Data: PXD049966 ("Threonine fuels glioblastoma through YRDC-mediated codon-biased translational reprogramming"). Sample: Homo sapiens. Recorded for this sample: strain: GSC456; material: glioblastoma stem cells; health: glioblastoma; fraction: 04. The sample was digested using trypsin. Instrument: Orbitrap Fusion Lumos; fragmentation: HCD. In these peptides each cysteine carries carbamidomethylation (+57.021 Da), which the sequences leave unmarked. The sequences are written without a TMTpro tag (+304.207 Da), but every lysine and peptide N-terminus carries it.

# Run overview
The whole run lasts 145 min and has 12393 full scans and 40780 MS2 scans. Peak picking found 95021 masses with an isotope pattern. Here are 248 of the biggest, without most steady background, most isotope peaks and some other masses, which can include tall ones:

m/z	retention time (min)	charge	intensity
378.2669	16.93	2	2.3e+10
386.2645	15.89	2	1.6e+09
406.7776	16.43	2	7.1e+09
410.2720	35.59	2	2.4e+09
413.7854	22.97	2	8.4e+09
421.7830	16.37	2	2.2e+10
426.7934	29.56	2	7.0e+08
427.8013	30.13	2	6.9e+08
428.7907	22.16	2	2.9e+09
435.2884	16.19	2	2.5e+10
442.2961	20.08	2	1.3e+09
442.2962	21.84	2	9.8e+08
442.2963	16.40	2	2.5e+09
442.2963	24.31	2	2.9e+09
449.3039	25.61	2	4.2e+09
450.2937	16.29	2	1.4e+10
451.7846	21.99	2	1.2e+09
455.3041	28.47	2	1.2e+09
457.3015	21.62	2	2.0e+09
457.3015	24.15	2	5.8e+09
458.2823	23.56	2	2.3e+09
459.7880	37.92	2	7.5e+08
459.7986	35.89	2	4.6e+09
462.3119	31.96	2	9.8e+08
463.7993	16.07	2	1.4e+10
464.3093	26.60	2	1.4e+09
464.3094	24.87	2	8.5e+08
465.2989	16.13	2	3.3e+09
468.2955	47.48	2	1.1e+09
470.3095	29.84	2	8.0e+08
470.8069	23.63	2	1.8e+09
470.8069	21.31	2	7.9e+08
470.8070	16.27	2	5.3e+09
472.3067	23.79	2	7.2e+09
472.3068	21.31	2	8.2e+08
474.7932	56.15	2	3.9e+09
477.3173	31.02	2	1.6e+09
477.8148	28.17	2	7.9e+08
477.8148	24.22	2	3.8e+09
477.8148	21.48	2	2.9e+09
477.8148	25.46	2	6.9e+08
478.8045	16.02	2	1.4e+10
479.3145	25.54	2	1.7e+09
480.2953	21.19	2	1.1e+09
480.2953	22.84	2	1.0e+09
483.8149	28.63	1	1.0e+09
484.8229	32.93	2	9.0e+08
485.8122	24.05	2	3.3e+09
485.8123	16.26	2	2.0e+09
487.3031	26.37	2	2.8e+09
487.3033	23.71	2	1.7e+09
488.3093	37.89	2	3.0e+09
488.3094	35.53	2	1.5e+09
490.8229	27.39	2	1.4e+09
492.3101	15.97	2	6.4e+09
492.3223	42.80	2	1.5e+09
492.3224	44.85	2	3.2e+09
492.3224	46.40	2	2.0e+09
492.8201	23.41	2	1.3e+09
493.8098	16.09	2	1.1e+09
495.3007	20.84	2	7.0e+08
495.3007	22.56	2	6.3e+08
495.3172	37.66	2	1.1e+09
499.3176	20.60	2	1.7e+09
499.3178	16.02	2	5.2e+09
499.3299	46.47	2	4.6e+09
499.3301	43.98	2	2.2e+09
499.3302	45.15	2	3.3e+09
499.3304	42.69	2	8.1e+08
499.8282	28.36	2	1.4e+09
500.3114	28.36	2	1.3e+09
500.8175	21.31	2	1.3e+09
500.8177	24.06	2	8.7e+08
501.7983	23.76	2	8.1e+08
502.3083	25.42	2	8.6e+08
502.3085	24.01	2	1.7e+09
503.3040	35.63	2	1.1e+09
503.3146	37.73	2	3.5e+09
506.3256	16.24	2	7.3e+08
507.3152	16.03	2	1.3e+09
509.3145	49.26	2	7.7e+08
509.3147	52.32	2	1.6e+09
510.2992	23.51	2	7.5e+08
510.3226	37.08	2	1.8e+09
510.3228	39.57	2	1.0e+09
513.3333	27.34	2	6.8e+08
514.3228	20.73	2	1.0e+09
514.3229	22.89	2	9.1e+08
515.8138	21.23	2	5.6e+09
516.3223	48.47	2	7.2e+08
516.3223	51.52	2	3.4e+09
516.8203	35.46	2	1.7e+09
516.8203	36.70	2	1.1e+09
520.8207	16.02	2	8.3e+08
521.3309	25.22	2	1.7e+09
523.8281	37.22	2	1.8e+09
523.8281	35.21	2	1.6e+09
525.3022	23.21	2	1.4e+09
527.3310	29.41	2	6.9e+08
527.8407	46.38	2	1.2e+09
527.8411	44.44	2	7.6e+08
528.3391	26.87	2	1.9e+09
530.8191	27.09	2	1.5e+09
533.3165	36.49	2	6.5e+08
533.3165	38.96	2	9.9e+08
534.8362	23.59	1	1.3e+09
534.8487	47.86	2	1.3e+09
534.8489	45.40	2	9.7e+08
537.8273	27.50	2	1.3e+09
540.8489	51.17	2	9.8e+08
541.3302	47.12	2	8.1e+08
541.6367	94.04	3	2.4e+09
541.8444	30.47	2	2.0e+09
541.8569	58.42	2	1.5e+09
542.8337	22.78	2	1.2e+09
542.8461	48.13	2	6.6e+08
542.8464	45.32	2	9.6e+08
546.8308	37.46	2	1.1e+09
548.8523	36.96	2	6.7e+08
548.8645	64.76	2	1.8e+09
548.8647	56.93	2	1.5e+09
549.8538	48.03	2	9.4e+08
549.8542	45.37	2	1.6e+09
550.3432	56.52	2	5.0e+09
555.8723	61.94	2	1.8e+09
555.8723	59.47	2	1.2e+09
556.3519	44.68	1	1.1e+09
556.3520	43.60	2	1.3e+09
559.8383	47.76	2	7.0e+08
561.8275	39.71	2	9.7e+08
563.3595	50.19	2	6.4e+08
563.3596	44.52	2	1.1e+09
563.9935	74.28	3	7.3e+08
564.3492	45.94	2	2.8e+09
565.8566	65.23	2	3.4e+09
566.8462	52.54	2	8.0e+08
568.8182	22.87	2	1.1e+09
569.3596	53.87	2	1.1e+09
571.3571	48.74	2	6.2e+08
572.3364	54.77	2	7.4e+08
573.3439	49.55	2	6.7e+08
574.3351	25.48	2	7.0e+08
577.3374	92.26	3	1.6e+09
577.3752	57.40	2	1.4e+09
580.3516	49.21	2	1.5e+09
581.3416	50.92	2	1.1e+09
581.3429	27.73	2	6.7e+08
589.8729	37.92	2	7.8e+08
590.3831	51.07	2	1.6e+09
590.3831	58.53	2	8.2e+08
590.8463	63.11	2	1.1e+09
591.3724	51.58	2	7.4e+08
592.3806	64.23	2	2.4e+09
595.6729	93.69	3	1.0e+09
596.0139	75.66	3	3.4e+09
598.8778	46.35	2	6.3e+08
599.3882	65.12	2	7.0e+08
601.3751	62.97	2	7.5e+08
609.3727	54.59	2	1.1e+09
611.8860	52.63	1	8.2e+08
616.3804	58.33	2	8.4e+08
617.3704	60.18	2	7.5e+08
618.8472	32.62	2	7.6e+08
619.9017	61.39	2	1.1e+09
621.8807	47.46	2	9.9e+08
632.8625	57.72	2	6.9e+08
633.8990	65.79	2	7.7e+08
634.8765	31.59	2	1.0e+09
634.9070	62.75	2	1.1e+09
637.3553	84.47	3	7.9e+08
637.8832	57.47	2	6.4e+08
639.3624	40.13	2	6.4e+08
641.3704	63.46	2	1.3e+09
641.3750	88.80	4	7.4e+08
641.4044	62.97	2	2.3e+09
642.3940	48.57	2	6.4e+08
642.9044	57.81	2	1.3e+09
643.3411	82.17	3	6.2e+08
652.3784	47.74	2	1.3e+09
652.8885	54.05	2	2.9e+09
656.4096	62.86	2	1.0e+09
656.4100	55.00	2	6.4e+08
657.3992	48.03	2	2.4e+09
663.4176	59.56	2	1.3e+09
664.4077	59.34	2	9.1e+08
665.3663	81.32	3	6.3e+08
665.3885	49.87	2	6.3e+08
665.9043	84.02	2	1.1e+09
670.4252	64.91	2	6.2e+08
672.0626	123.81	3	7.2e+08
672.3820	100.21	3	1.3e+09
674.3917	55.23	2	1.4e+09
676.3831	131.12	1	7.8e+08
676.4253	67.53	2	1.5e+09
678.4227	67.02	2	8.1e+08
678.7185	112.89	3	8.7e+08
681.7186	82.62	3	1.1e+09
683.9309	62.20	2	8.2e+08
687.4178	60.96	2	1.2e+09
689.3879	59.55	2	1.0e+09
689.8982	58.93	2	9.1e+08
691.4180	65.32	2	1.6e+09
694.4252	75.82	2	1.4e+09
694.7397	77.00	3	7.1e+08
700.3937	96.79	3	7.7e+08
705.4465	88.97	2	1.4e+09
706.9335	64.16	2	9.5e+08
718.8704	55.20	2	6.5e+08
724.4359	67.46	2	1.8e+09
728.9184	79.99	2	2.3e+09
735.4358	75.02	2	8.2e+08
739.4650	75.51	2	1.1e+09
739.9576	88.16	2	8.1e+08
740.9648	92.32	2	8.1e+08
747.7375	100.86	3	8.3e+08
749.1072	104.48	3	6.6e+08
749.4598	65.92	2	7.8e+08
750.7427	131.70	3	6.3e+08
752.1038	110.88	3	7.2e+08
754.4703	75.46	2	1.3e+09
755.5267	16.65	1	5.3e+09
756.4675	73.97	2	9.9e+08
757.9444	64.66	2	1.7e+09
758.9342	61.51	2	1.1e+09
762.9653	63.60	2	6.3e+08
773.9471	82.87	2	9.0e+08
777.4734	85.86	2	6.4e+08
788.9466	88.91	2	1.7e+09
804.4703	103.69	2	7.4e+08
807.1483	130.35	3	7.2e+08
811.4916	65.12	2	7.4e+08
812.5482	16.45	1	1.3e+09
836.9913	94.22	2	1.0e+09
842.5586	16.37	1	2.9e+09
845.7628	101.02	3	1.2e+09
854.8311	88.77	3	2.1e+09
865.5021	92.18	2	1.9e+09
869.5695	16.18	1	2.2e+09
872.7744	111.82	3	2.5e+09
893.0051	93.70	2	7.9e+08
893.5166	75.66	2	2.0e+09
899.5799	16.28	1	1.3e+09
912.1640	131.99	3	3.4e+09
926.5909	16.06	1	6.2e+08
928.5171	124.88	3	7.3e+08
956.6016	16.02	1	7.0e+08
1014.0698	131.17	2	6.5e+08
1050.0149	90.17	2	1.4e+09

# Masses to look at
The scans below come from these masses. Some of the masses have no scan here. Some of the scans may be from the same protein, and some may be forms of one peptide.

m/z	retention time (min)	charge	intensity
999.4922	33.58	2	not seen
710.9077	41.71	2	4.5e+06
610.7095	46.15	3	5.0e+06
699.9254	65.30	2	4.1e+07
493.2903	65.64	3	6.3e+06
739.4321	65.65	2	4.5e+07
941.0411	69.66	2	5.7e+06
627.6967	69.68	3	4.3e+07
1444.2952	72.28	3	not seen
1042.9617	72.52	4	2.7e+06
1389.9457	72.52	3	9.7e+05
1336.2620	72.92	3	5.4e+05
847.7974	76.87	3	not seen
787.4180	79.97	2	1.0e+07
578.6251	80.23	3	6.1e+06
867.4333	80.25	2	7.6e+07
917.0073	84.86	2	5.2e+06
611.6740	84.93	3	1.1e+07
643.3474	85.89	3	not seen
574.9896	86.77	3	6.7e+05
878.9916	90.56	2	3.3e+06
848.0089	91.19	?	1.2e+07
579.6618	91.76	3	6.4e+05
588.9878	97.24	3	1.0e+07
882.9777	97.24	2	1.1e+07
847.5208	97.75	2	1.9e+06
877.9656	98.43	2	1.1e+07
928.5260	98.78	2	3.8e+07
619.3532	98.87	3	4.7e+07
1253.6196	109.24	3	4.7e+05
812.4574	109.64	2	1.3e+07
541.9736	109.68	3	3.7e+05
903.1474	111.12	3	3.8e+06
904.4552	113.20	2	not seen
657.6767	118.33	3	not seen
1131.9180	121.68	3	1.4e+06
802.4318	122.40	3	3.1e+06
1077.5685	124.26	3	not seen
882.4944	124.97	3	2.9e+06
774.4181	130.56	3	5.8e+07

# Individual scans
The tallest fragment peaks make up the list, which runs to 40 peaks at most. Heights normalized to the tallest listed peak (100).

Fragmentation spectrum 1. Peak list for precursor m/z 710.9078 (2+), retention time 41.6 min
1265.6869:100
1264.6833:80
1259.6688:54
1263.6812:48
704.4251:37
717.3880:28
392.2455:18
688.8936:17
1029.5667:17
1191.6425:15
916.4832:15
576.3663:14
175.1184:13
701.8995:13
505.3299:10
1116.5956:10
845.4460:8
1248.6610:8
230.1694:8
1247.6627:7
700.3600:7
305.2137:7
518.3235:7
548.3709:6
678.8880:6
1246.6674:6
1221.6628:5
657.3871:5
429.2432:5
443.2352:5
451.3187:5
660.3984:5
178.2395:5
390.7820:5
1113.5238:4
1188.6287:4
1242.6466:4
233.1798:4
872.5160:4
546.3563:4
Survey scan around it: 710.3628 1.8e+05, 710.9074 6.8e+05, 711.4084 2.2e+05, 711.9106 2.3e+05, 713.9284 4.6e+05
Identified fragments: b4 at 704.43, y7 at 717.39, b1 at 392.25, y10 at 1029.57, y9 at 916.48, b3 at 576.37, y1 at 175.12, precursor-H2O++ at 701.90, b2 at 505.33, y8 at 845.45, y7-NH3 at 700.36, intact tag at 305.21, a3 at 548.37, b6 at 872.52
Proposed peptides:
  SLAQPATTTAR (very high)

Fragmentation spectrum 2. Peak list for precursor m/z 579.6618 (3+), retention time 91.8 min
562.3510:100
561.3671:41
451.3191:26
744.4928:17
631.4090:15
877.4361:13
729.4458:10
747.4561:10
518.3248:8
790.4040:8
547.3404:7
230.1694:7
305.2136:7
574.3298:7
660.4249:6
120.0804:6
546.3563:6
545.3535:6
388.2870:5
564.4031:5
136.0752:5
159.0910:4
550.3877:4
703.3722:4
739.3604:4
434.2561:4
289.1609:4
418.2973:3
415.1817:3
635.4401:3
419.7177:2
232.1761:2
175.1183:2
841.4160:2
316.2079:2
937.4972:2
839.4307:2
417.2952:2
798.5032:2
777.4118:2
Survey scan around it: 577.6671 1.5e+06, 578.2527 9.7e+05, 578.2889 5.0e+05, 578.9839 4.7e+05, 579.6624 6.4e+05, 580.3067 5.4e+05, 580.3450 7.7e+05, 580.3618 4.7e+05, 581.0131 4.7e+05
Identified fragments: y8 at 877.44, b4-H2O at 729.45, b4 at 747.46, y7 at 790.40, b2 at 547.34, intact tag at 305.21, y5 at 574.33, b3 at 660.42, y6 at 703.37, b1 at 434.26, y1 at 175.12
Proposed peptides:
  ELLSISSESLQAR (very high)

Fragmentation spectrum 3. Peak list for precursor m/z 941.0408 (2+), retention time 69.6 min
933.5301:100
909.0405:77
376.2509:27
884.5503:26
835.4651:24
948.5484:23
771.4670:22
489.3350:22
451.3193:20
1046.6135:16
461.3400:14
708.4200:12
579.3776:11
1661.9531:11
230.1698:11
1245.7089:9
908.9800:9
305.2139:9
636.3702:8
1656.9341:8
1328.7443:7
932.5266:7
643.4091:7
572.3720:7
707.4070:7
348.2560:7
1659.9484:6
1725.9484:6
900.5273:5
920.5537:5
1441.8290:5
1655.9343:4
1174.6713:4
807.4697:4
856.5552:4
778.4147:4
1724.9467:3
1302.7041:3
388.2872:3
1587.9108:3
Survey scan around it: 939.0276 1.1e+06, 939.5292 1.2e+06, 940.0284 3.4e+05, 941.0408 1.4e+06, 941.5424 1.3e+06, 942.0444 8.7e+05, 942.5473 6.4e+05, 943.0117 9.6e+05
Identified fragments: y5 at 933.53, precursor-CH4SO++ at 909.04, b1 at 376.25, b6-CH4SO at 884.55, b5 at 835.47, b6 at 948.55, b5-CH4SO at 771.47, b2 at 489.34, y1 at 451.32, y6 at 1046.61, a2 at 461.34, y3 at 708.42, y2 at 579.38, y8 at 1245.71, intact tag at 305.21, b3 at 636.37, y9-CH4SO at 1328.74, precursor-NH3++ at 932.53, b4-CH4SO at 643.41, b3-CH4SO at 572.37, b4 at 707.41, a1 at 348.26, a6 at 920.55, y10-CH4SO at 1441.83, y7 at 1174.67, a5 at 807.47, b9 at 1302.70
Proposed peptides:
  AIM(+15.99)AQLPQEQK (very high)

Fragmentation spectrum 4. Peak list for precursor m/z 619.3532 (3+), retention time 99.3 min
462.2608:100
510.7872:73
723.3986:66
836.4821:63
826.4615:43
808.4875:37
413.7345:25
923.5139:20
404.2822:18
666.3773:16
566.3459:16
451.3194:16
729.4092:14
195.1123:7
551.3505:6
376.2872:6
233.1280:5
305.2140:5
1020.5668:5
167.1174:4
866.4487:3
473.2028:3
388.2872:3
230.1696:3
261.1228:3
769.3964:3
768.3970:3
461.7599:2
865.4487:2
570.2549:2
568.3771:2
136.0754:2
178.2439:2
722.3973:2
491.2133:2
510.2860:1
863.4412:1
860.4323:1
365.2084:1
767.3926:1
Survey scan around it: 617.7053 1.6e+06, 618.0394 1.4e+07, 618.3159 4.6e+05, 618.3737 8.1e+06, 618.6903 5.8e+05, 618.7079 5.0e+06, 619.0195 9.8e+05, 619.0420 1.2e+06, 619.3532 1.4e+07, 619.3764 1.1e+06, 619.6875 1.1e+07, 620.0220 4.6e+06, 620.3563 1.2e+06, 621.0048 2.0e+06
Identified fragments: y5++ at 462.26, y6++ at 510.79, b4 at 723.40, b5 at 836.48, y4 at 826.46, a5 at 808.49, y4++ at 413.73, y5 at 923.51, b1 at 404.28, b3 at 666.38, y2 at 566.35, y1 at 451.32, y3 at 729.41, int. PP at 195.11, b2 at 551.35, a1 at 376.29, int. PY-CO at 233.13, intact tag at 305.21, y6 at 1020.57, int. PP-CO at 167.12, int. PPYD at 473.20, int. PY at 261.12, int. PPPYD at 570.25, immonium Y at 136.08, y3++ at 365.21
Proposed peptides:
  VFDGIPPPYDK (very high)

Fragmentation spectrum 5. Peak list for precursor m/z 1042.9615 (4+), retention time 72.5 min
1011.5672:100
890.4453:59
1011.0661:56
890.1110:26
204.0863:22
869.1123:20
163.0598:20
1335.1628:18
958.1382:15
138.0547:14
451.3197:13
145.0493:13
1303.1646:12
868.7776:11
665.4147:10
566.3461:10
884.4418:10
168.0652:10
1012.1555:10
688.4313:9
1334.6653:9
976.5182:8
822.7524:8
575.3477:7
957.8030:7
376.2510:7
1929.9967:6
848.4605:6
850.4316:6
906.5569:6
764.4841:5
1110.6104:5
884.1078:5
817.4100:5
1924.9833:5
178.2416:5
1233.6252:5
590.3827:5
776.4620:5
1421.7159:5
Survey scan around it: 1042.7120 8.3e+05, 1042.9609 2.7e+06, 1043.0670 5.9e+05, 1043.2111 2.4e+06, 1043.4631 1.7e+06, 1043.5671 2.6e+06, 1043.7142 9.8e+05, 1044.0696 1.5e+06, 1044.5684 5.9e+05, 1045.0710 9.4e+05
Identified fragments: none
Proposed peptides: unknown

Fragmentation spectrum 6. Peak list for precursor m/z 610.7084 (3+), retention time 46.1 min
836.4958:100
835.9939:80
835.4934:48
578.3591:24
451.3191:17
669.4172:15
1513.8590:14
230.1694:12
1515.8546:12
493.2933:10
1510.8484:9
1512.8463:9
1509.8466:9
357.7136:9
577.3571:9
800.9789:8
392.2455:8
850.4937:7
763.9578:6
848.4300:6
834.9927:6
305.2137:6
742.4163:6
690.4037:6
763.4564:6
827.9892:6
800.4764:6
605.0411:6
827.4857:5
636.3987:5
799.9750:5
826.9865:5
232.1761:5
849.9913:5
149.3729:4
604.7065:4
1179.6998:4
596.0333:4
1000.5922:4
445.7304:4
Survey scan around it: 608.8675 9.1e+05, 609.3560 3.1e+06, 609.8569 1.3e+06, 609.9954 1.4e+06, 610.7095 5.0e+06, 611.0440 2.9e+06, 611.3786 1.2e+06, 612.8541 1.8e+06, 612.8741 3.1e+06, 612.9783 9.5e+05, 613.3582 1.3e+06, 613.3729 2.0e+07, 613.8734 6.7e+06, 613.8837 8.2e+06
Identified fragments: y1 at 451.32, y6++ at 669.42, b2 at 493.29, b1 at 392.25, b5 at 848.43, intact tag at 305.21, b7++ at 690.40, precursor-H2O+++ M+1 at 605.04, precursor-H2O+++ at 604.71
Proposed peptides:
  STPEEVKK (low)

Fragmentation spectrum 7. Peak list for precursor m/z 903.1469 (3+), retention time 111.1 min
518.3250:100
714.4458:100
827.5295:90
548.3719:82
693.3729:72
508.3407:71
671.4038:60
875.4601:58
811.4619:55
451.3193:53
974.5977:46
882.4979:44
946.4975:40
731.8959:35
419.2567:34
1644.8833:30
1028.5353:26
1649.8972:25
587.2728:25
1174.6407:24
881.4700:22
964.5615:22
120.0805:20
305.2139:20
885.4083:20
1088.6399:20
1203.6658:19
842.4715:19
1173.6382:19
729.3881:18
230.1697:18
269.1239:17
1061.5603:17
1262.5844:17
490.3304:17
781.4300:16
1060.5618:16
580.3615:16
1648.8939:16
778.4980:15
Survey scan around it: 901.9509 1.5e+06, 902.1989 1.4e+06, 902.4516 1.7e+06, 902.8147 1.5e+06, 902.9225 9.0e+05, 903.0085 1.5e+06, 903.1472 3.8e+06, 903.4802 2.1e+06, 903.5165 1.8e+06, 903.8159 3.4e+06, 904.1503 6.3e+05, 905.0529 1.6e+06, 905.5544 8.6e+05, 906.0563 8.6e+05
Identified fragments: b2 at 518.33, b4 at 714.45, b5 at 827.53, y2 at 508.34, y3 at 671.40, y5 at 875.46, y5-CH4SO at 811.46, y1 at 451.32, b6 at 974.60, y6-CH4SO at 882.50, y6 at 946.50, b1 at 419.26, immonium F at 120.08, intact tag at 305.21, b7 at 1088.64, b8 at 1203.67, a2 at 490.33
Proposed peptides:
  NVPVLFNDTETNLAGM(+15.99)YGK (very high)

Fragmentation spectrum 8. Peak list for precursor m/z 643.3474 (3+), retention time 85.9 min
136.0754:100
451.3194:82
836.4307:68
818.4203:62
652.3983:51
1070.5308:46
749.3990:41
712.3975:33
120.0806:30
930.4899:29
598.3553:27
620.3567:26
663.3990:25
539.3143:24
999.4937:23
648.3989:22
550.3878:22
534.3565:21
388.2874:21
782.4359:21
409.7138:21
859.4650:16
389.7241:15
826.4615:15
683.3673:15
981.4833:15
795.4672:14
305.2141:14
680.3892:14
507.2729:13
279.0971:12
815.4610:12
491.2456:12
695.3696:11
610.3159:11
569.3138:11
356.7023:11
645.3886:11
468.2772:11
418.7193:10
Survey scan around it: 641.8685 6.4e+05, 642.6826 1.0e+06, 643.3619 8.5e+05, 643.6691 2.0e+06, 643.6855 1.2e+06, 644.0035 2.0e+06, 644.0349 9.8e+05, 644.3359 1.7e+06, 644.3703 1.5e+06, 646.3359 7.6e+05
Identified fragments: immonium Y at 136.08, y1 at 451.32, b3 at 652.40, b5 at 930.49, y3 at 663.40, b2 at 539.31, y2 at 534.36, y4 at 826.46, intact tag at 305.21, b4 at 815.46, y9++ at 695.37, y3-H2O at 645.39, b1 at 468.28
Proposed peptides:
  YALYDATYET(-18.01)K (high)

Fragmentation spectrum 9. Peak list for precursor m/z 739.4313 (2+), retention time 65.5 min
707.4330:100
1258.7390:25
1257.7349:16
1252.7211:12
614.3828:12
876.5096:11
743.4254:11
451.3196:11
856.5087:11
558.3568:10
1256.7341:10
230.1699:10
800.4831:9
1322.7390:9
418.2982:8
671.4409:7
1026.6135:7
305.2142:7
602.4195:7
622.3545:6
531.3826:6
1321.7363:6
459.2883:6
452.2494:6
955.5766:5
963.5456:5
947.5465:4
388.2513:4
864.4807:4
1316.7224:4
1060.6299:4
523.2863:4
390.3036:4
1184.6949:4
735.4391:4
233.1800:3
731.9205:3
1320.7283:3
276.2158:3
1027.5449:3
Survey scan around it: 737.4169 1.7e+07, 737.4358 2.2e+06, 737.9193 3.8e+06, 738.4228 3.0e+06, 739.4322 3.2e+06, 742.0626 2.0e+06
Identified fragments: precursor-CH4SO++ at 707.43, y2 at 614.38, y3 at 743.43, y1 at 451.32, y4 at 856.51, b3-CH4SO at 558.36, b5-CH4SO at 800.48, b4-CH4SO at 671.44, y6 at 1026.61, intact tag at 305.21, b3 at 622.35, b2-CH4SO at 459.29, b1 at 452.25, y5 at 955.58, b6-CH4SO at 963.55, b5 at 864.48, b2 at 523.29, b4 at 735.44, b6 at 1027.54
Proposed peptides:
  M(+15.99)AVIEYK (very high)

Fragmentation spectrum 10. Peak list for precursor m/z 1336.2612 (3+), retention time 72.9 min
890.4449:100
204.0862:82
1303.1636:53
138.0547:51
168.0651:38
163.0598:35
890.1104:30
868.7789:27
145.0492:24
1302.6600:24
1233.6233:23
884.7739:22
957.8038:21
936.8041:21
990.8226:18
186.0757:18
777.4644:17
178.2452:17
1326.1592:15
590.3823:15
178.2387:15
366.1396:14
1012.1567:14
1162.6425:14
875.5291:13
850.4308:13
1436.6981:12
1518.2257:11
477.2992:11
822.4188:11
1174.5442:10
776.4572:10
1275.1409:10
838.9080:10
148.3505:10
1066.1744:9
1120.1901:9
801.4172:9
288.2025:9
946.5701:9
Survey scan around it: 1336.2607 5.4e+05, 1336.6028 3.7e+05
Identified fragments: Y1+++ M+1 at 890.44, HexNAc at 204.09, HexNAc fragment at 138.05, HexNAc-2H2O at 168.07, Y1+++ at 890.11, Y2+++ at 957.80, HexNAc-H2O at 186.08, b4 M+1 at 777.46, b3 at 590.38, HexHexNAc at 366.14, b8 at 1162.64, b5 at 875.53, b2 at 477.30, Y0+++ at 822.42, b4 at 776.46, y2 at 288.20, b6 at 946.57
Proposed peptides:
  TALWVATDHNM(+15.99)DN(+1540.53)TSTVLR with an M+1 precursor (high)

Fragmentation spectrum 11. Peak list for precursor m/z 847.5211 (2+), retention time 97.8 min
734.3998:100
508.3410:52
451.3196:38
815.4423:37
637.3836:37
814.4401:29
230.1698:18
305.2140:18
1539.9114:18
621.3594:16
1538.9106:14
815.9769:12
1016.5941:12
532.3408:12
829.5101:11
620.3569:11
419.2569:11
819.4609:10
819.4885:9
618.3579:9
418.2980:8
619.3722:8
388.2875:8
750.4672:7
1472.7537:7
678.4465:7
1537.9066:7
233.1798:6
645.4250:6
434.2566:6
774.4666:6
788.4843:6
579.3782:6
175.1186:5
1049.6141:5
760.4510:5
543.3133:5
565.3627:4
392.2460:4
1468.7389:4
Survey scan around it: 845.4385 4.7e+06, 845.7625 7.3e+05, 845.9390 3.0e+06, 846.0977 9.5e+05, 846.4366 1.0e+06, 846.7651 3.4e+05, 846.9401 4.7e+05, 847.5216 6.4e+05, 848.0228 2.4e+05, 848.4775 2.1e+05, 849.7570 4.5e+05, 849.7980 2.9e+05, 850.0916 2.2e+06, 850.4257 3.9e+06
Identified fragments: y1 at 451.32, intact tag at 305.21, b6 at 1016.59, b2 at 532.34, b1 at 419.26, y3 at 678.45, b3 at 645.43, b4 at 774.47, y2 at 579.38, y6 at 1049.61
Proposed peptides:
  NLLELEVQK (very high)

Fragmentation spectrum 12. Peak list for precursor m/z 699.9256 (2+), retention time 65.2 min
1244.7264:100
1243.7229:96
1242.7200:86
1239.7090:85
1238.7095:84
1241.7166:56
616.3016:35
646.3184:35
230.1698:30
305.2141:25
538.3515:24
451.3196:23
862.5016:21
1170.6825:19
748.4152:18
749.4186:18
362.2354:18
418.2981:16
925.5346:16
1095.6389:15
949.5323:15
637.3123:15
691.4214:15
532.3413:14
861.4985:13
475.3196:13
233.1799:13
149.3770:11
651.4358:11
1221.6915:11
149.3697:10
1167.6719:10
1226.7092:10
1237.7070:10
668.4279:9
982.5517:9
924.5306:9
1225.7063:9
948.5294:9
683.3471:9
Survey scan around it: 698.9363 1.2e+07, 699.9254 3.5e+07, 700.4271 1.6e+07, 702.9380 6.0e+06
Identified fragments: intact tag at 305.21, y2 at 538.35, y1 at 451.32, b5 at 748.42, b1 at 362.24, b3 at 532.34, b6 at 861.50, b2 at 475.32, y3 at 651.44, y6 at 924.53, b7 at 948.53
Proposed peptides:
  GLGSELSK (high)

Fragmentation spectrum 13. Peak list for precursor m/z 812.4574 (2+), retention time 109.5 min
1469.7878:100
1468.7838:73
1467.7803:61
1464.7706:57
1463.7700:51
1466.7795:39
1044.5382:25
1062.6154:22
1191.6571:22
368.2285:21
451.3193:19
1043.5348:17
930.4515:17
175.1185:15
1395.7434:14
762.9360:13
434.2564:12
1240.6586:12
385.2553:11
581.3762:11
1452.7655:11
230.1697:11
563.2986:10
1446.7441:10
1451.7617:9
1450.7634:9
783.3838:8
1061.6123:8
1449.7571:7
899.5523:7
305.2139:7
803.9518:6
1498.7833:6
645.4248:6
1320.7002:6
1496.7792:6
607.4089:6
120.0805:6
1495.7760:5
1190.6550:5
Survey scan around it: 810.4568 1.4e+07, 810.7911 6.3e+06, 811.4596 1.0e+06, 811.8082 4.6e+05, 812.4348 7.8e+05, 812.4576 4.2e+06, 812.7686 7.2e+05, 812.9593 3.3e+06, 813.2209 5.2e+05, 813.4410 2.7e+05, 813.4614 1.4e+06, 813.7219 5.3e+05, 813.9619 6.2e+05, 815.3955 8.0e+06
Identified fragments: y3-NH3 at 368.23, b6 at 1043.53, b5 at 930.45, y1 at 175.12, b1 at 434.26, y3 at 385.26, y5 at 581.38, b2 at 563.30, b4 at 783.38, y9 at 1061.61, intact tag at 305.21, immonium F at 120.08, y10 at 1190.66
Proposed peptides:
  EEYGFLPVPLR (very high)

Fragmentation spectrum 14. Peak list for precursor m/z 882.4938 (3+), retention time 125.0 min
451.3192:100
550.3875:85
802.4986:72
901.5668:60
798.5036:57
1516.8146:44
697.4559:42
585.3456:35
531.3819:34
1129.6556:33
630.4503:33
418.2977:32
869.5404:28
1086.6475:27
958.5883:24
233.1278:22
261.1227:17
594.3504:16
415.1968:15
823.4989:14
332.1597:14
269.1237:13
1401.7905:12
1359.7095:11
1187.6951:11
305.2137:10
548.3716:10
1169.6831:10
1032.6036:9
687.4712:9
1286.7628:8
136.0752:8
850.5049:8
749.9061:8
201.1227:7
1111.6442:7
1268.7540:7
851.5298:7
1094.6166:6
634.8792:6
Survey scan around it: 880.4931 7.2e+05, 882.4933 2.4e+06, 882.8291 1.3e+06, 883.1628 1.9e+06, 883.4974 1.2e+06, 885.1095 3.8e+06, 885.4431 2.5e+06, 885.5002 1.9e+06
Identified fragments: y1 at 451.32, y2 at 550.39, b5 at 802.50, b6 at 901.57, y4 at 798.50, b12 at 1516.81, y3 at 697.46, b2 at 531.38, y7 at 1129.66, b3 at 630.45, b1 at 418.30, y5 at 869.54, b8 at 1086.65, b7 at 958.59, int. PY-CO at 233.13, int. PY at 261.12, int. PYA at 332.16, b11 at 1401.79, y9 at 1359.71, b9 at 1187.70, intact tag at 305.21, b9-H2O at 1169.68, y6 at 1032.60, b4 at 687.47, b10 at 1286.76, immonium Y at 136.08, int. TV at 201.12, y7-H2O at 1111.64, b10-H2O at 1268.75, y5-H2O at 851.53
Proposed peptides:
  ILVGDVGQTVDDPYATFVK (very high)

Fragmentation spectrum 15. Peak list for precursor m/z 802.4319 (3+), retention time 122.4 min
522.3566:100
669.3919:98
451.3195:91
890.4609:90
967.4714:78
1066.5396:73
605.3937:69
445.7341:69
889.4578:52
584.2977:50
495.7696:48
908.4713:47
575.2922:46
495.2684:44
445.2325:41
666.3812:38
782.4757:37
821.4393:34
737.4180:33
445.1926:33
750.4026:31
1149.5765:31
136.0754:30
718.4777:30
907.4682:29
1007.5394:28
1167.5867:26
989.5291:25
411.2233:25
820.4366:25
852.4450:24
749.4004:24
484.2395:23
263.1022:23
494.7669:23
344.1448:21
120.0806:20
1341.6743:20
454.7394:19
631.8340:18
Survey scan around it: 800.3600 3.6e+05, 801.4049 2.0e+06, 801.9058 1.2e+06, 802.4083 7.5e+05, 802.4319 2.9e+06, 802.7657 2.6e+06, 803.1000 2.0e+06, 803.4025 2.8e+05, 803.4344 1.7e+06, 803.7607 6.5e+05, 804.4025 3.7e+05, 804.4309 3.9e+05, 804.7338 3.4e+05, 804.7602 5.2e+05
Identified fragments: y2 at 522.36, y3 at 669.39, y1 at 451.32, b6 at 967.47, b7 at 1066.54, y3-CH4SO at 605.39, b3 at 666.38, y4 at 782.48, b4 at 737.42, int. TLDD at 445.19, b8-H2O at 1149.58, y4-CH4SO at 718.48, b8 at 1167.59, b5 at 852.45, int. LDD at 344.14
Proposed peptides:
  M(+15.99)TLADDVTLDDLIM(+15.99)AK (very high)

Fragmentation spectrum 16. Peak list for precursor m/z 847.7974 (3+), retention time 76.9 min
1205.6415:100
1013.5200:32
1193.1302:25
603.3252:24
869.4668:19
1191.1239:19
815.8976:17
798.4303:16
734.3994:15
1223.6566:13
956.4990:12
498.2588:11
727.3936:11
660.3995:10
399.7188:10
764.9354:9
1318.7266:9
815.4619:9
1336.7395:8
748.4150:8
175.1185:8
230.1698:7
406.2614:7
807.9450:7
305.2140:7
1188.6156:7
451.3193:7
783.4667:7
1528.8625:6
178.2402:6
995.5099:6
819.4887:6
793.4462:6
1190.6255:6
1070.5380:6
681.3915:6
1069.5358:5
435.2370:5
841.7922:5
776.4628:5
Identified fragments: y7 at 1205.64, b8 at 1013.52, y7++ at 603.33, b6 at 869.47, b5 at 798.43, b10 at 1223.66, b7 at 956.50, b4 at 727.39, y10++ at 764.94, y8 at 1318.73, b11 at 1336.74, y1 at 175.12, b1 at 406.26, intact tag at 305.21, y7-NH3 at 1188.62, y10 at 1528.86, b8-H2O at 995.51, y11++ at 793.45, precursor-H2O+++ at 841.79
Proposed peptides:
  TSSFAASGPLIPEENKER (very high)

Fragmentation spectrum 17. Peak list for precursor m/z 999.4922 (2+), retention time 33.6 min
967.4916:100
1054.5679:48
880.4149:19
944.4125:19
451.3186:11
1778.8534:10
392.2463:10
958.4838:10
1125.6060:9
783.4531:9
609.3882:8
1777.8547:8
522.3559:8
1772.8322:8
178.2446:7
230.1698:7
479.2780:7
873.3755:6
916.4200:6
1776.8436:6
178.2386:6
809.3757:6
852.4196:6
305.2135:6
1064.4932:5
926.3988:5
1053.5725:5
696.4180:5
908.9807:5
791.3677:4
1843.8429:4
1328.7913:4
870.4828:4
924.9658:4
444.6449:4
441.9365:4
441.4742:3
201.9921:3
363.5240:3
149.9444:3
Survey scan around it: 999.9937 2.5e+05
Identified fragments: precursor-CH4SO++ at 967.49, y8 at 1054.57, b6-CH4SO at 880.41, b6 at 944.41, y1 at 451.32, b1 at 392.25, y9 at 1125.61, y5 at 783.45, y3 at 609.39, y2 at 522.36, b2 at 479.28, b5 at 873.38, a6 at 916.42, b5-CH4SO at 809.38, intact tag at 305.21, b8-CH4SO at 1064.49, b6-H2O at 926.40, y4 at 696.42, y6 at 870.48
Proposed peptides:
  SSM(+15.99)CSAPSSSSSAK (very high)

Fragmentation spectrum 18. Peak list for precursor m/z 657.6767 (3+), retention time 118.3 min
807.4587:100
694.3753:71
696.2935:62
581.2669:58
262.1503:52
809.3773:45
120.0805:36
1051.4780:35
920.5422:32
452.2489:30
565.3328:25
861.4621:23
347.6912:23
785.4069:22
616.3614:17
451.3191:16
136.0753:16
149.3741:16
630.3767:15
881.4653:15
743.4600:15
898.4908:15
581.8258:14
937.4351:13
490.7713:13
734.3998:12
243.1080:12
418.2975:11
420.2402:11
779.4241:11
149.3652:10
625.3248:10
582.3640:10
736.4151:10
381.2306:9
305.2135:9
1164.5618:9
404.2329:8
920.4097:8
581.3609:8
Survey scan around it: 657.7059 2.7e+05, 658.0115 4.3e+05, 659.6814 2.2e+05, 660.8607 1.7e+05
Identified fragments: b4 at 807.46, b3 at 694.38, y6 at 696.29, y5 at 581.27, y2 at 262.15, y7 at 809.38, immonium F at 120.08, y9 at 1051.48, b5 at 920.54, b1 at 452.25, b2 at 565.33, b3-CH4SO at 630.38, b4-CH4SO at 743.46, y8 at 937.44, int. NQ at 243.11, intact tag at 305.21, y10 at 1164.56, y8-NH3 at 920.41
Proposed peptides:
  M(+15.99)LELLNQLDGFDSR (very high)

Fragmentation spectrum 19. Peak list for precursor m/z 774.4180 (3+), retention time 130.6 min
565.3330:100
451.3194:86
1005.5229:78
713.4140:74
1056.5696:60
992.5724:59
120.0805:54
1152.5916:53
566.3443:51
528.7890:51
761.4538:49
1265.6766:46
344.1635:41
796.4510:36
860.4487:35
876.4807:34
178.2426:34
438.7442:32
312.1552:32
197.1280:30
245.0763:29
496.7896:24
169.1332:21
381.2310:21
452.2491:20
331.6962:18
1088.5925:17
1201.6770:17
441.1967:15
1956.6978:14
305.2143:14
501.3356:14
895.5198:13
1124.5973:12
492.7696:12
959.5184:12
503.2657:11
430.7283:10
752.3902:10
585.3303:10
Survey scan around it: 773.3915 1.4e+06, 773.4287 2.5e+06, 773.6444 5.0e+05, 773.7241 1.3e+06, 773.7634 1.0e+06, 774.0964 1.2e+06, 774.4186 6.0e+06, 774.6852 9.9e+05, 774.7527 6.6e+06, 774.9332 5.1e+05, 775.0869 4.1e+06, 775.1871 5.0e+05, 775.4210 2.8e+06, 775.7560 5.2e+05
Identified fragments: b2 at 565.33, y1 at 451.32, b6 at 1005.52, y3 at 713.41, y6 at 1056.57, y6-CH4SO at 992.57, immonium F at 120.08, b7 at 1152.59, y2 at 566.34, y6++ at 528.79, b4 at 761.45, b8 at 1265.68, int. PVM(+15.99) at 344.16, y4-CH4SO at 796.45, y4 at 860.45, b5 at 876.48, int. PVD at 312.16, int. PV at 197.13, int. DE at 245.08, y6-CH4SO++ at 496.79, int. PV-CO at 169.13, b1 at 452.25, b7-CH4SO at 1088.59, b8-CH4SO at 1201.68, int. PVDE at 441.20, intact tag at 305.21, b2-CH4SO at 501.34, y5-CH4SO at 895.52, a7 at 1124.60, y5 at 959.52, y4++ at 430.73, y7++ at 585.33
Proposed peptides:
  M(+15.99)LPVDEFLPVM(+15.99)FDK (very high)

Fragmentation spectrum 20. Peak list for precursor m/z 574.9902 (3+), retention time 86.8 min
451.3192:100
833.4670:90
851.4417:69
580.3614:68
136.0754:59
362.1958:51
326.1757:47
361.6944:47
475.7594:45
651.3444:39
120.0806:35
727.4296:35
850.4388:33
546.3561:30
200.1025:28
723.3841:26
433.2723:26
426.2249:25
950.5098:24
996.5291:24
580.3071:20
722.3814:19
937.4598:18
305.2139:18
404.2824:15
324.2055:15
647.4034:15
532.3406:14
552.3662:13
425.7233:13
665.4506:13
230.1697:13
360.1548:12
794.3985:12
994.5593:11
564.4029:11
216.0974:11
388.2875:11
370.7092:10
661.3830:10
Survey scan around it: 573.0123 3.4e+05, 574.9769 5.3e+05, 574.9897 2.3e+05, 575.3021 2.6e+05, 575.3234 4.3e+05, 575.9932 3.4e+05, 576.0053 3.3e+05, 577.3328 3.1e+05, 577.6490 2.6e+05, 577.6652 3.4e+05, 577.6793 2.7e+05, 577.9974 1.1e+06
Identified fragments: y1 at 451.32, b5 at 833.47, y2 at 580.36, immonium Y at 136.08, immonium F at 120.08, y3 at 727.43, b2 at 546.36, b1 at 433.27, b6 at 996.53, intact tag at 305.21, b3 at 647.40
Proposed peptides:
  QLTADYFEK (very high)

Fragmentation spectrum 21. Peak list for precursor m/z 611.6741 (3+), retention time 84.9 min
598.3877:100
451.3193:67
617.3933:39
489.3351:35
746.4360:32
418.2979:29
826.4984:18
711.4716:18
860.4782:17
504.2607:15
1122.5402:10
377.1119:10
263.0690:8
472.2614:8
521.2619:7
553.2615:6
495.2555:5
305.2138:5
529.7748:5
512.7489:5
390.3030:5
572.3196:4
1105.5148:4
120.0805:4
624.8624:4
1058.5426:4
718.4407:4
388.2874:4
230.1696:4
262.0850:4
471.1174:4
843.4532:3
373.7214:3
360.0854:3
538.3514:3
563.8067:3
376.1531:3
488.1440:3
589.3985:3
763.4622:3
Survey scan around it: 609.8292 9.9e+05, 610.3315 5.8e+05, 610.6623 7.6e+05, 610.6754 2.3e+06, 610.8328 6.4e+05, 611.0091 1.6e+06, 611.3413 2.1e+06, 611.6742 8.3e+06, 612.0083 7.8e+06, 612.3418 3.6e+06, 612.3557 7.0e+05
Identified fragments: y2 at 598.39, y1 at 451.32, b3 at 617.39, b2 at 489.34, b4 at 746.44, b1 at 418.30, y4 at 826.50, y3 at 711.47, b5 at 860.48, b7 at 1122.54, int. NM(+15.99)D at 377.11, int. M(+15.99)D at 263.07, intact tag at 305.21, a1 at 390.30, b7-NH3 at 1105.51, immonium F at 120.08, b7-CH4SO at 1058.54, a4 at 718.44, int. NM(+15.99) at 262.09, b5-NH3 at 843.45, int. M(+15.99)DL at 376.15, a3 at 589.40
Proposed peptides:
  LAQENM(+15.99)DLFK (very high)

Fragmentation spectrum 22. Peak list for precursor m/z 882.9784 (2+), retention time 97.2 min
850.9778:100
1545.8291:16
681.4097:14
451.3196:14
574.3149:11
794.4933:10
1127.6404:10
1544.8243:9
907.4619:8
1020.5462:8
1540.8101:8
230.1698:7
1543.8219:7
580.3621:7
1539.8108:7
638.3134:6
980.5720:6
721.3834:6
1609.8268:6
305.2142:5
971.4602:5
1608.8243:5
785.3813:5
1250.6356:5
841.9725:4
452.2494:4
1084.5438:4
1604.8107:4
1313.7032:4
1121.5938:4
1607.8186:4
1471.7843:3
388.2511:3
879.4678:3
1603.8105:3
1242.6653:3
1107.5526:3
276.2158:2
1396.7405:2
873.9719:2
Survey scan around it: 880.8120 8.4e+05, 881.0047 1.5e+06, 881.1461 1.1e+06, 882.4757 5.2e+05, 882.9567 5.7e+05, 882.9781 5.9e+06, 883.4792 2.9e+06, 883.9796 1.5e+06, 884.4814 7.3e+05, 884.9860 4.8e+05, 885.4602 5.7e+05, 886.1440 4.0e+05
Identified fragments: precursor-CH4SO++ at 850.98, y3 at 681.41, y1 at 451.32, b3-CH4SO at 574.31, y4 at 794.49, y6 at 1127.64, b5-CH4SO at 907.46, b6-CH4SO at 1020.55, y2 at 580.36, b3 at 638.31, y5 at 980.57, b4-CH4SO at 721.38, intact tag at 305.21, b5 at 971.46, b4 at 785.38, b8-CH4SO at 1250.64, b1 at 452.25, b6 at 1084.54, y8 at 1313.70, b7-CH4SO at 1121.59, y7 at 1242.67, precursor-H2O++ at 873.97
Proposed peptides:
  M(+15.99)ADFWLTEK (very high)

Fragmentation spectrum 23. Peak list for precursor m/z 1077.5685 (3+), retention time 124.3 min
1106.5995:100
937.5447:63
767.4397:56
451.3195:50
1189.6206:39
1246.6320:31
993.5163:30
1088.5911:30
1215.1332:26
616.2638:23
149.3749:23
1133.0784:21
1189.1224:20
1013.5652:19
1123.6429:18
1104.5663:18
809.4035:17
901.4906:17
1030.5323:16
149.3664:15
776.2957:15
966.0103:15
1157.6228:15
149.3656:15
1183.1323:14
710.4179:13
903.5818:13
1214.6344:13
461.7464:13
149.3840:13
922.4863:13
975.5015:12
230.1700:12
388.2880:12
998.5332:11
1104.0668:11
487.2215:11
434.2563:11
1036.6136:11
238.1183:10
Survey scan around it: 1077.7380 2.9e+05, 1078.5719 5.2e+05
Identified fragments: b8 at 1106.60, y6 at 937.54, y4 at 767.44, y1 at 451.32, y19-H2O++ at 1189.62, b7 at 993.52, b8-H2O at 1088.59, int. PLM(+15.99)EE at 616.26, y8 at 1123.64, int. PLM(+15.99)EEC at 776.30, y3 at 710.42, b7-H2O at 975.50, int. PLM(+15.99)E at 487.22, y7 at 1036.61
Proposed peptides:
  SVQESGTLPLM(+15.99)EECILSVGIGCVK (high)

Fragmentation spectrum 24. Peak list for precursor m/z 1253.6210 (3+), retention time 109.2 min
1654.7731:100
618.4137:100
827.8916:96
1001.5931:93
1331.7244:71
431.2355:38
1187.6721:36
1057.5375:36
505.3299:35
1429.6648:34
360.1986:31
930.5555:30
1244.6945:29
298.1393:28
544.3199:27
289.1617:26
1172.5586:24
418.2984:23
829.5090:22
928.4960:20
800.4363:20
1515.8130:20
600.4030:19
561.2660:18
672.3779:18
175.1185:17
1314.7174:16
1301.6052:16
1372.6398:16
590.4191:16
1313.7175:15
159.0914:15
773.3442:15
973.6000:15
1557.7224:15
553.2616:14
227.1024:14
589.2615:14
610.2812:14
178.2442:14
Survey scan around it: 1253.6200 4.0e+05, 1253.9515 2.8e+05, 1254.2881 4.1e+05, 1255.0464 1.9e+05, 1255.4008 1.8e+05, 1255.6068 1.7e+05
Identified fragments: y16 at 1654.77, b3 at 618.41, y16++ at 827.89, b7 at 1001.59, b10 at 1331.72, y4 at 431.24, b8 at 1187.67, y9 at 1057.54, b2 at 505.33, y13 at 1429.66, y3 at 360.20, b6 at 930.56, b9 at 1244.69, int. PEA at 298.14, y5 at 544.32, y2 at 289.16, y10 at 1172.56, b1 at 418.30, b5 at 829.51, y8 at 928.50, y7 at 800.44, b12 at 1515.81, b3-H2O at 600.40, y6 at 672.38, y1 at 175.12, b10-H2O M+1 at 1314.72, y11 at 1301.61, y12 at 1372.64, a3 at 590.42, b10-H2O at 1313.72, immonium W at 159.09, a7 at 973.60, y15 at 1557.72, int. PSPEAA at 553.26, int. PE at 227.10, int. PEAAGY at 589.26
Proposed peptides:
  LSLPNTAWGSPSPEAAGYPGAGAEDEQQQLAANR with an M+1 precursor (very high)

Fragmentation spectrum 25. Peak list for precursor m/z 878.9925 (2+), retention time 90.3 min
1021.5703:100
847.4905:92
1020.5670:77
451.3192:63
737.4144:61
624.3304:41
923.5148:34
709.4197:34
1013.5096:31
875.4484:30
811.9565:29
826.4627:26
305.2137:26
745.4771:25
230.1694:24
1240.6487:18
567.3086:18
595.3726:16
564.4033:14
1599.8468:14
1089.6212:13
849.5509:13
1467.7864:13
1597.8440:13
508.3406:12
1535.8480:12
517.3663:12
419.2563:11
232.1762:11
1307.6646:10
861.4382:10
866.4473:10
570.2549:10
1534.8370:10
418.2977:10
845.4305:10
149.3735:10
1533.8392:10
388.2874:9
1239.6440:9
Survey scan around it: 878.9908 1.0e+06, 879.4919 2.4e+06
Compared with scan 4, the neutral mass is about 99.07 Da lighter. Recurring here: scan 4's y1, y4, y5 and y6. Shifted by that mass: that scan's b3 to 567.31 (b2 here), b4 to 624.33 (b3 here), b5 to 737.41 (b4 here).
Identified fragments: y6 at 1020.57, y1 at 451.32, b4 at 737.41, b3 at 624.33, y5 at 923.51, a4 at 709.42, y4 at 826.46, intact tag at 305.21, b2 at 567.31, int. PPPYD at 570.25
Proposed peptides:
  FDGIPPPYDK (very high)

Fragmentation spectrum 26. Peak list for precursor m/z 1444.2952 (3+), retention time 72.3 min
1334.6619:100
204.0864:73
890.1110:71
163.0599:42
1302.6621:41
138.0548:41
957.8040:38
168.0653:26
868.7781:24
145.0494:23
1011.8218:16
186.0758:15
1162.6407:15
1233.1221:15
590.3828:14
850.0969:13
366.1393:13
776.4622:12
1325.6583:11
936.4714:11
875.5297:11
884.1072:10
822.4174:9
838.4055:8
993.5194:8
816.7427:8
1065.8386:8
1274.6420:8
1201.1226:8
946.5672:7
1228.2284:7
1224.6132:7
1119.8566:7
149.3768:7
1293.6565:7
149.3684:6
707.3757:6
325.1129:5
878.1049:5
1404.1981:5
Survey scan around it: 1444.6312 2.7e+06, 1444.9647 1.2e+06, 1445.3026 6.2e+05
Identified fragments: Y1++ at 1334.66, HexNAc at 204.09, Y1+++ at 890.11, HexNAc fragment at 138.05, Y2+++ at 957.80, HexNAc-2H2O at 168.07, Y3+++ at 1011.82, HexNAc-H2O at 186.08, b8 at 1162.64, Y0++ at 1233.12, b3 at 590.38, HexHexNAc at 366.14, b4 at 776.46, b5 at 875.53, Y0+++ at 822.42, b12++ at 838.41, Y4+++ at 1065.84, b6 at 946.57, Y5+++ at 1119.86, b10++ at 707.38
Proposed peptides:
  TALWVATDHNM(+15.99)DN(+1864.63)TSTVLR with an M+1 precursor (high)

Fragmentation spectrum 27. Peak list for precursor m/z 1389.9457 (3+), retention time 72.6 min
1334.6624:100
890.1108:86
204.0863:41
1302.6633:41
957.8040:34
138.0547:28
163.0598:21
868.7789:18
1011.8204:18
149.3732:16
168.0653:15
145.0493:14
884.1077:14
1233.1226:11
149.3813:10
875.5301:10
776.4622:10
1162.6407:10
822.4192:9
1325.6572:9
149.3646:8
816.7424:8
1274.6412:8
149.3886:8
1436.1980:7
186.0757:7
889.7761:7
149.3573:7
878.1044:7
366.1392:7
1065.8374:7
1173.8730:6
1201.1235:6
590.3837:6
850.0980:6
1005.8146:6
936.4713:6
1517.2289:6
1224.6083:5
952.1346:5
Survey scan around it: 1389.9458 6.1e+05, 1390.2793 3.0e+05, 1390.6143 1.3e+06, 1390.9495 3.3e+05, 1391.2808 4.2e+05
Identified fragments: Y1++ at 1334.66, Y1+++ at 890.11, HexNAc at 204.09, Y2+++ at 957.80, HexNAc fragment at 138.05, Y3+++ at 1011.82, HexNAc-2H2O at 168.07, Y0++ at 1233.12, b5 at 875.53, b4 at 776.46, b8 at 1162.64, Y0+++ at 822.42, Y2++ at 1436.20, HexNAc-H2O at 186.08, HexHexNAc at 366.14, Y4+++ at 1065.84, b3 at 590.38, Y3++ at 1517.23
Proposed peptides:
  TALWVATDHNM(+15.99)DN(+1702.58)TSTVLR (high)

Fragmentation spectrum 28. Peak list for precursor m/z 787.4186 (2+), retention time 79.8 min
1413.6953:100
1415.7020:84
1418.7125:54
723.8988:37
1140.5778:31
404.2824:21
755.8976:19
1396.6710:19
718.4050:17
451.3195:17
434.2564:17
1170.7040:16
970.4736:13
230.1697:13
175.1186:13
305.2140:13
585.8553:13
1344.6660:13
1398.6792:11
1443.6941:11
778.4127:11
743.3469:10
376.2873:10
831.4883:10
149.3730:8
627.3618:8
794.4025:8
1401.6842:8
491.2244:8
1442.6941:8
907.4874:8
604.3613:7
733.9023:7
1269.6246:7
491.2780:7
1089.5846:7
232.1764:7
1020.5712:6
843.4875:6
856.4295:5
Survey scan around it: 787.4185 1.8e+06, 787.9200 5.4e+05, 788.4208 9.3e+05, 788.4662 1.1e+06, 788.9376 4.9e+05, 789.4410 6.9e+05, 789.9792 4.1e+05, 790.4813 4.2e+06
Identified fragments: y10 at 1140.58, b4 at 718.41, b1 at 434.26, y8 at 970.47, y1 at 175.12, intact tag at 305.21, precursor-H2O++ at 778.41, y6 at 743.35, b5 at 831.49, b3 at 604.36, b2 at 491.28, b8 at 1089.58, y7 at 856.43
Proposed peptides:
  EGINISGNFYR (very high)

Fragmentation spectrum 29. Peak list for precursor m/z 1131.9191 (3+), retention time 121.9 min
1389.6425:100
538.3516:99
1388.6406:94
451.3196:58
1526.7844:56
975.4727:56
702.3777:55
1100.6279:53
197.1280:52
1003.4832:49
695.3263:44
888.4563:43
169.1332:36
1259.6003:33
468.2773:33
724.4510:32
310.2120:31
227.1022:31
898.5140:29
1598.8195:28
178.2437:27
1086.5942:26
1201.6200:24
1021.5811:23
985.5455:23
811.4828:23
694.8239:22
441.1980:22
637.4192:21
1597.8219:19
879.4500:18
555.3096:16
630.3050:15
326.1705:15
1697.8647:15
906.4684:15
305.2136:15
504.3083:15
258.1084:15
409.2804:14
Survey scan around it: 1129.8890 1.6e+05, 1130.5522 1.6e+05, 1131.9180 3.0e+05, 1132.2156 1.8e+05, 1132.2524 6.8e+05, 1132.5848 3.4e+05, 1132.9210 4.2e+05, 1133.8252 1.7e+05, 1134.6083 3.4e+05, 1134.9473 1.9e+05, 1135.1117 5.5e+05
Identified fragments: b8 M+1 at 1389.64, y2 at 538.35, b8 at 1388.64, y1 at 451.32, y12 at 1526.78, b3 at 702.38, int. PV at 197.13, b5 at 1003.48, b4 at 888.46, int. PV-CO at 169.13, b7 at 1259.60, b1 at 468.28, y4 at 724.45, y3-H2O++ at 310.21, int. EP at 227.10, y6 at 898.51, y13 M+1 at 1598.82, y8 at 1086.59, y9 at 1201.62, y7 at 985.55, y5 at 811.48, int. PEVD at 441.20, y3 at 637.42, y13 at 1597.82, b2 at 555.31, int. EPV at 326.17, intact tag at 305.21, int. QE at 258.11, int. PVIV at 409.28
Proposed peptides:
  YSFWDQQEPVIVAPEVDTSSSSVSK (very high)

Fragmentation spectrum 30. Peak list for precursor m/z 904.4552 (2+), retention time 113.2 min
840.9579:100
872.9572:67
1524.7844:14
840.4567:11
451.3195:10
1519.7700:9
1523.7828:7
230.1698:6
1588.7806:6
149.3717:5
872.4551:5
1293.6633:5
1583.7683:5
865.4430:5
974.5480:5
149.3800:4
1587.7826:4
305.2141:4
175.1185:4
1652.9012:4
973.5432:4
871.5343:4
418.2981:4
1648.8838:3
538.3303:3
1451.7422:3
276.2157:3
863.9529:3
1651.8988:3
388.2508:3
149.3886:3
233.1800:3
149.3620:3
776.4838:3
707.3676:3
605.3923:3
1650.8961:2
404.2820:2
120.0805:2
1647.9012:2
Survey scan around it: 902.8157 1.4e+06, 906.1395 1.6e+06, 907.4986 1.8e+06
Identified fragments: precursor-CH4SO++ at 872.46, y8-CH4SO M+1 at 974.55, intact tag at 305.21, y1 at 175.12, y8-CH4SO at 973.54, b4-CH4SO at 707.37, immonium F at 120.08
Proposed peptides:
  M(+15.99)GFDEVFM(+15.99)INLR (low)

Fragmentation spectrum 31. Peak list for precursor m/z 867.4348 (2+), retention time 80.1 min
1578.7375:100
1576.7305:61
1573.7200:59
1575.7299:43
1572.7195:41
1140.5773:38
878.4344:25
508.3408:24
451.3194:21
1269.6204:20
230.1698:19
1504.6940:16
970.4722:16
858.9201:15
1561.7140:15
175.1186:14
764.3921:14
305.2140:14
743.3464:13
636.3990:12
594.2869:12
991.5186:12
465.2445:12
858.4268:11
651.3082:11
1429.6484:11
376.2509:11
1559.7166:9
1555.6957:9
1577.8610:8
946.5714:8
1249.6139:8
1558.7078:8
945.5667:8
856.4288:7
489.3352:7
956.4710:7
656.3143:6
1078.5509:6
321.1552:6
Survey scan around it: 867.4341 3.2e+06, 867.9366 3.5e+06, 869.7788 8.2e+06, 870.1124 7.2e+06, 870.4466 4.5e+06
Against scan 28, the neutral mass is about 160.03 Da heavier. The peaks in common include scan 28's y1, y6, y7, y8 and y10. Shifted by that mass: that scan's b1 to 594.29 (b2 here), b2 to 651.31 (b3 here), b3 to 764.39 (b4 here), b4 to 878.43 (b5 here), b5 to 991.52 (b6 here).
Identified fragments: y10 at 1140.58, b5 at 878.43, y11 at 1269.62, y8 at 970.47, precursor-NH3++ at 858.92, y1 at 175.12, b4 at 764.39, intact tag at 305.21, y6 at 743.35, b2 at 594.29, b6 at 991.52, b1 at 465.24, precursor-H2O++ at 858.43, b3 at 651.31, b9 at 1249.61, y7 at 856.43, y5 at 656.31, b7 at 1078.55, y2-NH3 at 321.16
Proposed peptides:
  CEGINISGNFYR (very high)

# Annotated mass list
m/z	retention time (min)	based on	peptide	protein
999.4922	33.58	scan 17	SSM(+15.99)CSAPSSSSSAK	MTSS2
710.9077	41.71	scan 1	SLAQPATTTAR	MTSS2
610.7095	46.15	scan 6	STPEEVKK (uncertain)	CFL1, if the peptide is right
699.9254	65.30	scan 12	GLGSELSK	-
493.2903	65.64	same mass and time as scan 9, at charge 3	M(+15.99)AVIEYK	MRPL17
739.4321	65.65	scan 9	M(+15.99)AVIEYK	MRPL17
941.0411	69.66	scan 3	AIM(+15.99)AQLPQEQK	CTNNA1
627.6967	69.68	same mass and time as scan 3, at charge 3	AIM(+15.99)AQLPQEQK	CTNNA1
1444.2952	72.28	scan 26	TALWVATDHNM(+15.99)DN(+1864.63)TSTVLR with an M+1 precursor	COLGALT1
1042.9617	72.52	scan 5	no label	-
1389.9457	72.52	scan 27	TALWVATDHNM(+15.99)DN(+1702.58)TSTVLR	COLGALT1
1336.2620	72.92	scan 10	TALWVATDHNM(+15.99)DN(+1540.53)TSTVLR with an M+1 precursor	COLGALT1
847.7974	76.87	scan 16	TSSFAASGPLIPEENKER	AP4B1
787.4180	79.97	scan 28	EGINISGNFYR	RPL13A
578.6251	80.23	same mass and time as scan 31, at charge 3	CEGINISGNFYR	RPL13A
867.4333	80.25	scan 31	CEGINISGNFYR	RPL13A
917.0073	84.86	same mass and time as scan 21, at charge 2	LAQENM(+15.99)DLFK	CTNNA1
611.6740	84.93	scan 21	LAQENM(+15.99)DLFK	CTNNA1
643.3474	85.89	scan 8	YALYDATYET(-18.01)K	CFL1 (or a close relative)
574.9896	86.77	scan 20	QLTADYFEK	AP4B1
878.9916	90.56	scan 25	FDGIPPPYDK	RPL13A (or a close relative)
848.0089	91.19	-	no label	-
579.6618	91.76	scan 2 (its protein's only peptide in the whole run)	ELLSISSESLQAR	SIKE1 (rests on one peptide)
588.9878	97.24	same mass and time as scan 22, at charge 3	M(+15.99)ADFWLTEK	MRPL17
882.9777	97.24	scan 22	M(+15.99)ADFWLTEK	MRPL17
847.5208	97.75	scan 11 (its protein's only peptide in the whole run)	NLLELEVQK	KNL1 (rests on one peptide)
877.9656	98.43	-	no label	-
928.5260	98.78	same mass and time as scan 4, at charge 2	VFDGIPPPYDK	RPL13A (or a close relative)
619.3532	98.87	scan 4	VFDGIPPPYDK	RPL13A (or a close relative)
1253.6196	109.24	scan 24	LSLPNTAWGSPSPEAAGYPGAGAEDEQQQLAANR with an M+1 precursor	MTSS2
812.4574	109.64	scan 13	EEYGFLPVPLR	COLGALT1
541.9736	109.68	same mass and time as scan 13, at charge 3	EEYGFLPVPLR	COLGALT1
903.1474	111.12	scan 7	NVPVLFNDTETNLAGM(+15.99)YGK	GOLGA5
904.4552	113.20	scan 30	M(+15.99)GFDEVFM(+15.99)INLR (uncertain)	COLGALT1, if the peptide is right
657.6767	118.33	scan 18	M(+15.99)LELLNQLDGFDSR	PSMC1
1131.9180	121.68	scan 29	YSFWDQQEPVIVAPEVDTSSSSVSK	KIF13B
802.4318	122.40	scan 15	M(+15.99)TLADDVTLDDLIM(+15.99)AK	PSMC1
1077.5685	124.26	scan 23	SVQESGTLPLM(+15.99)EECILSVGIGCVK	KIF13B
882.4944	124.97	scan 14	ILVGDVGQTVDDPYATFVK	CFL1
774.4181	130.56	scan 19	M(+15.99)LPVDEFLPVM(+15.99)FDK	COLGALT1

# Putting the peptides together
- Scans 1, 17 and 24: 3 peptides of Protein MTSS 2 (MTSS2, Q765P7). These scans cover residues 273-286, 309-319 and 638-671 of its 747 residues.
- Scans 3 and 21: 2 peptides of Catenin alpha-1 (CTNNA1, P35221). These scans cover residues 479-488 and 671-681 of its 906 residues.
- Scans 4, 25, 28 and 31: 4 peptides of Large ribosomal subunit protein uL13 (RPL13A, P40429). These scans cover residues 38-49 and 104-114 of its 203 residues. 2 of the peptides could also come from a close relative.
- Scans 8 and 14: 2 peptides of Cofilin-1 (CFL1, P23528). These scans cover residues 55-73 and 82-92 of its 166 residues. 1 of the peptides could also come from a close relative. Scan 6 may belong here too.
- Scans 9 and 22: 2 peptides of Large ribosomal subunit protein bL17m (MRPL17, Q9NRX2). These scans cover residues 75-83 and 120-126 of its 175 residues.
- Scans 10, 13, 19, 26 and 27: 3 peptides of Procollagen galactosyltransferase 1 (COLGALT1, Q8NBJ5). These scans cover residues 84-102, 286-296 and 518-531 of its 622 residues. Scan 30 may belong here too.
- Scans 15 and 18: 2 peptides of 26S proteasome regulatory subunit 4 (PSMC1, P62191). These scans cover residues 309-322 and 372-387 of its 440 residues.
- Scans 16 and 20: 2 peptides of AP-4 complex subunit beta-1 (AP4B1, Q9Y6B7). These scans cover residues 591-608 and 625-633 of its 739 residues.
- Scans 23 and 29: 2 peptides of Kinesin-like protein KIF13B (KIF13B, Q9NQT8). These scans cover residues 892-916 and 1037-1060 of its 1826 residues.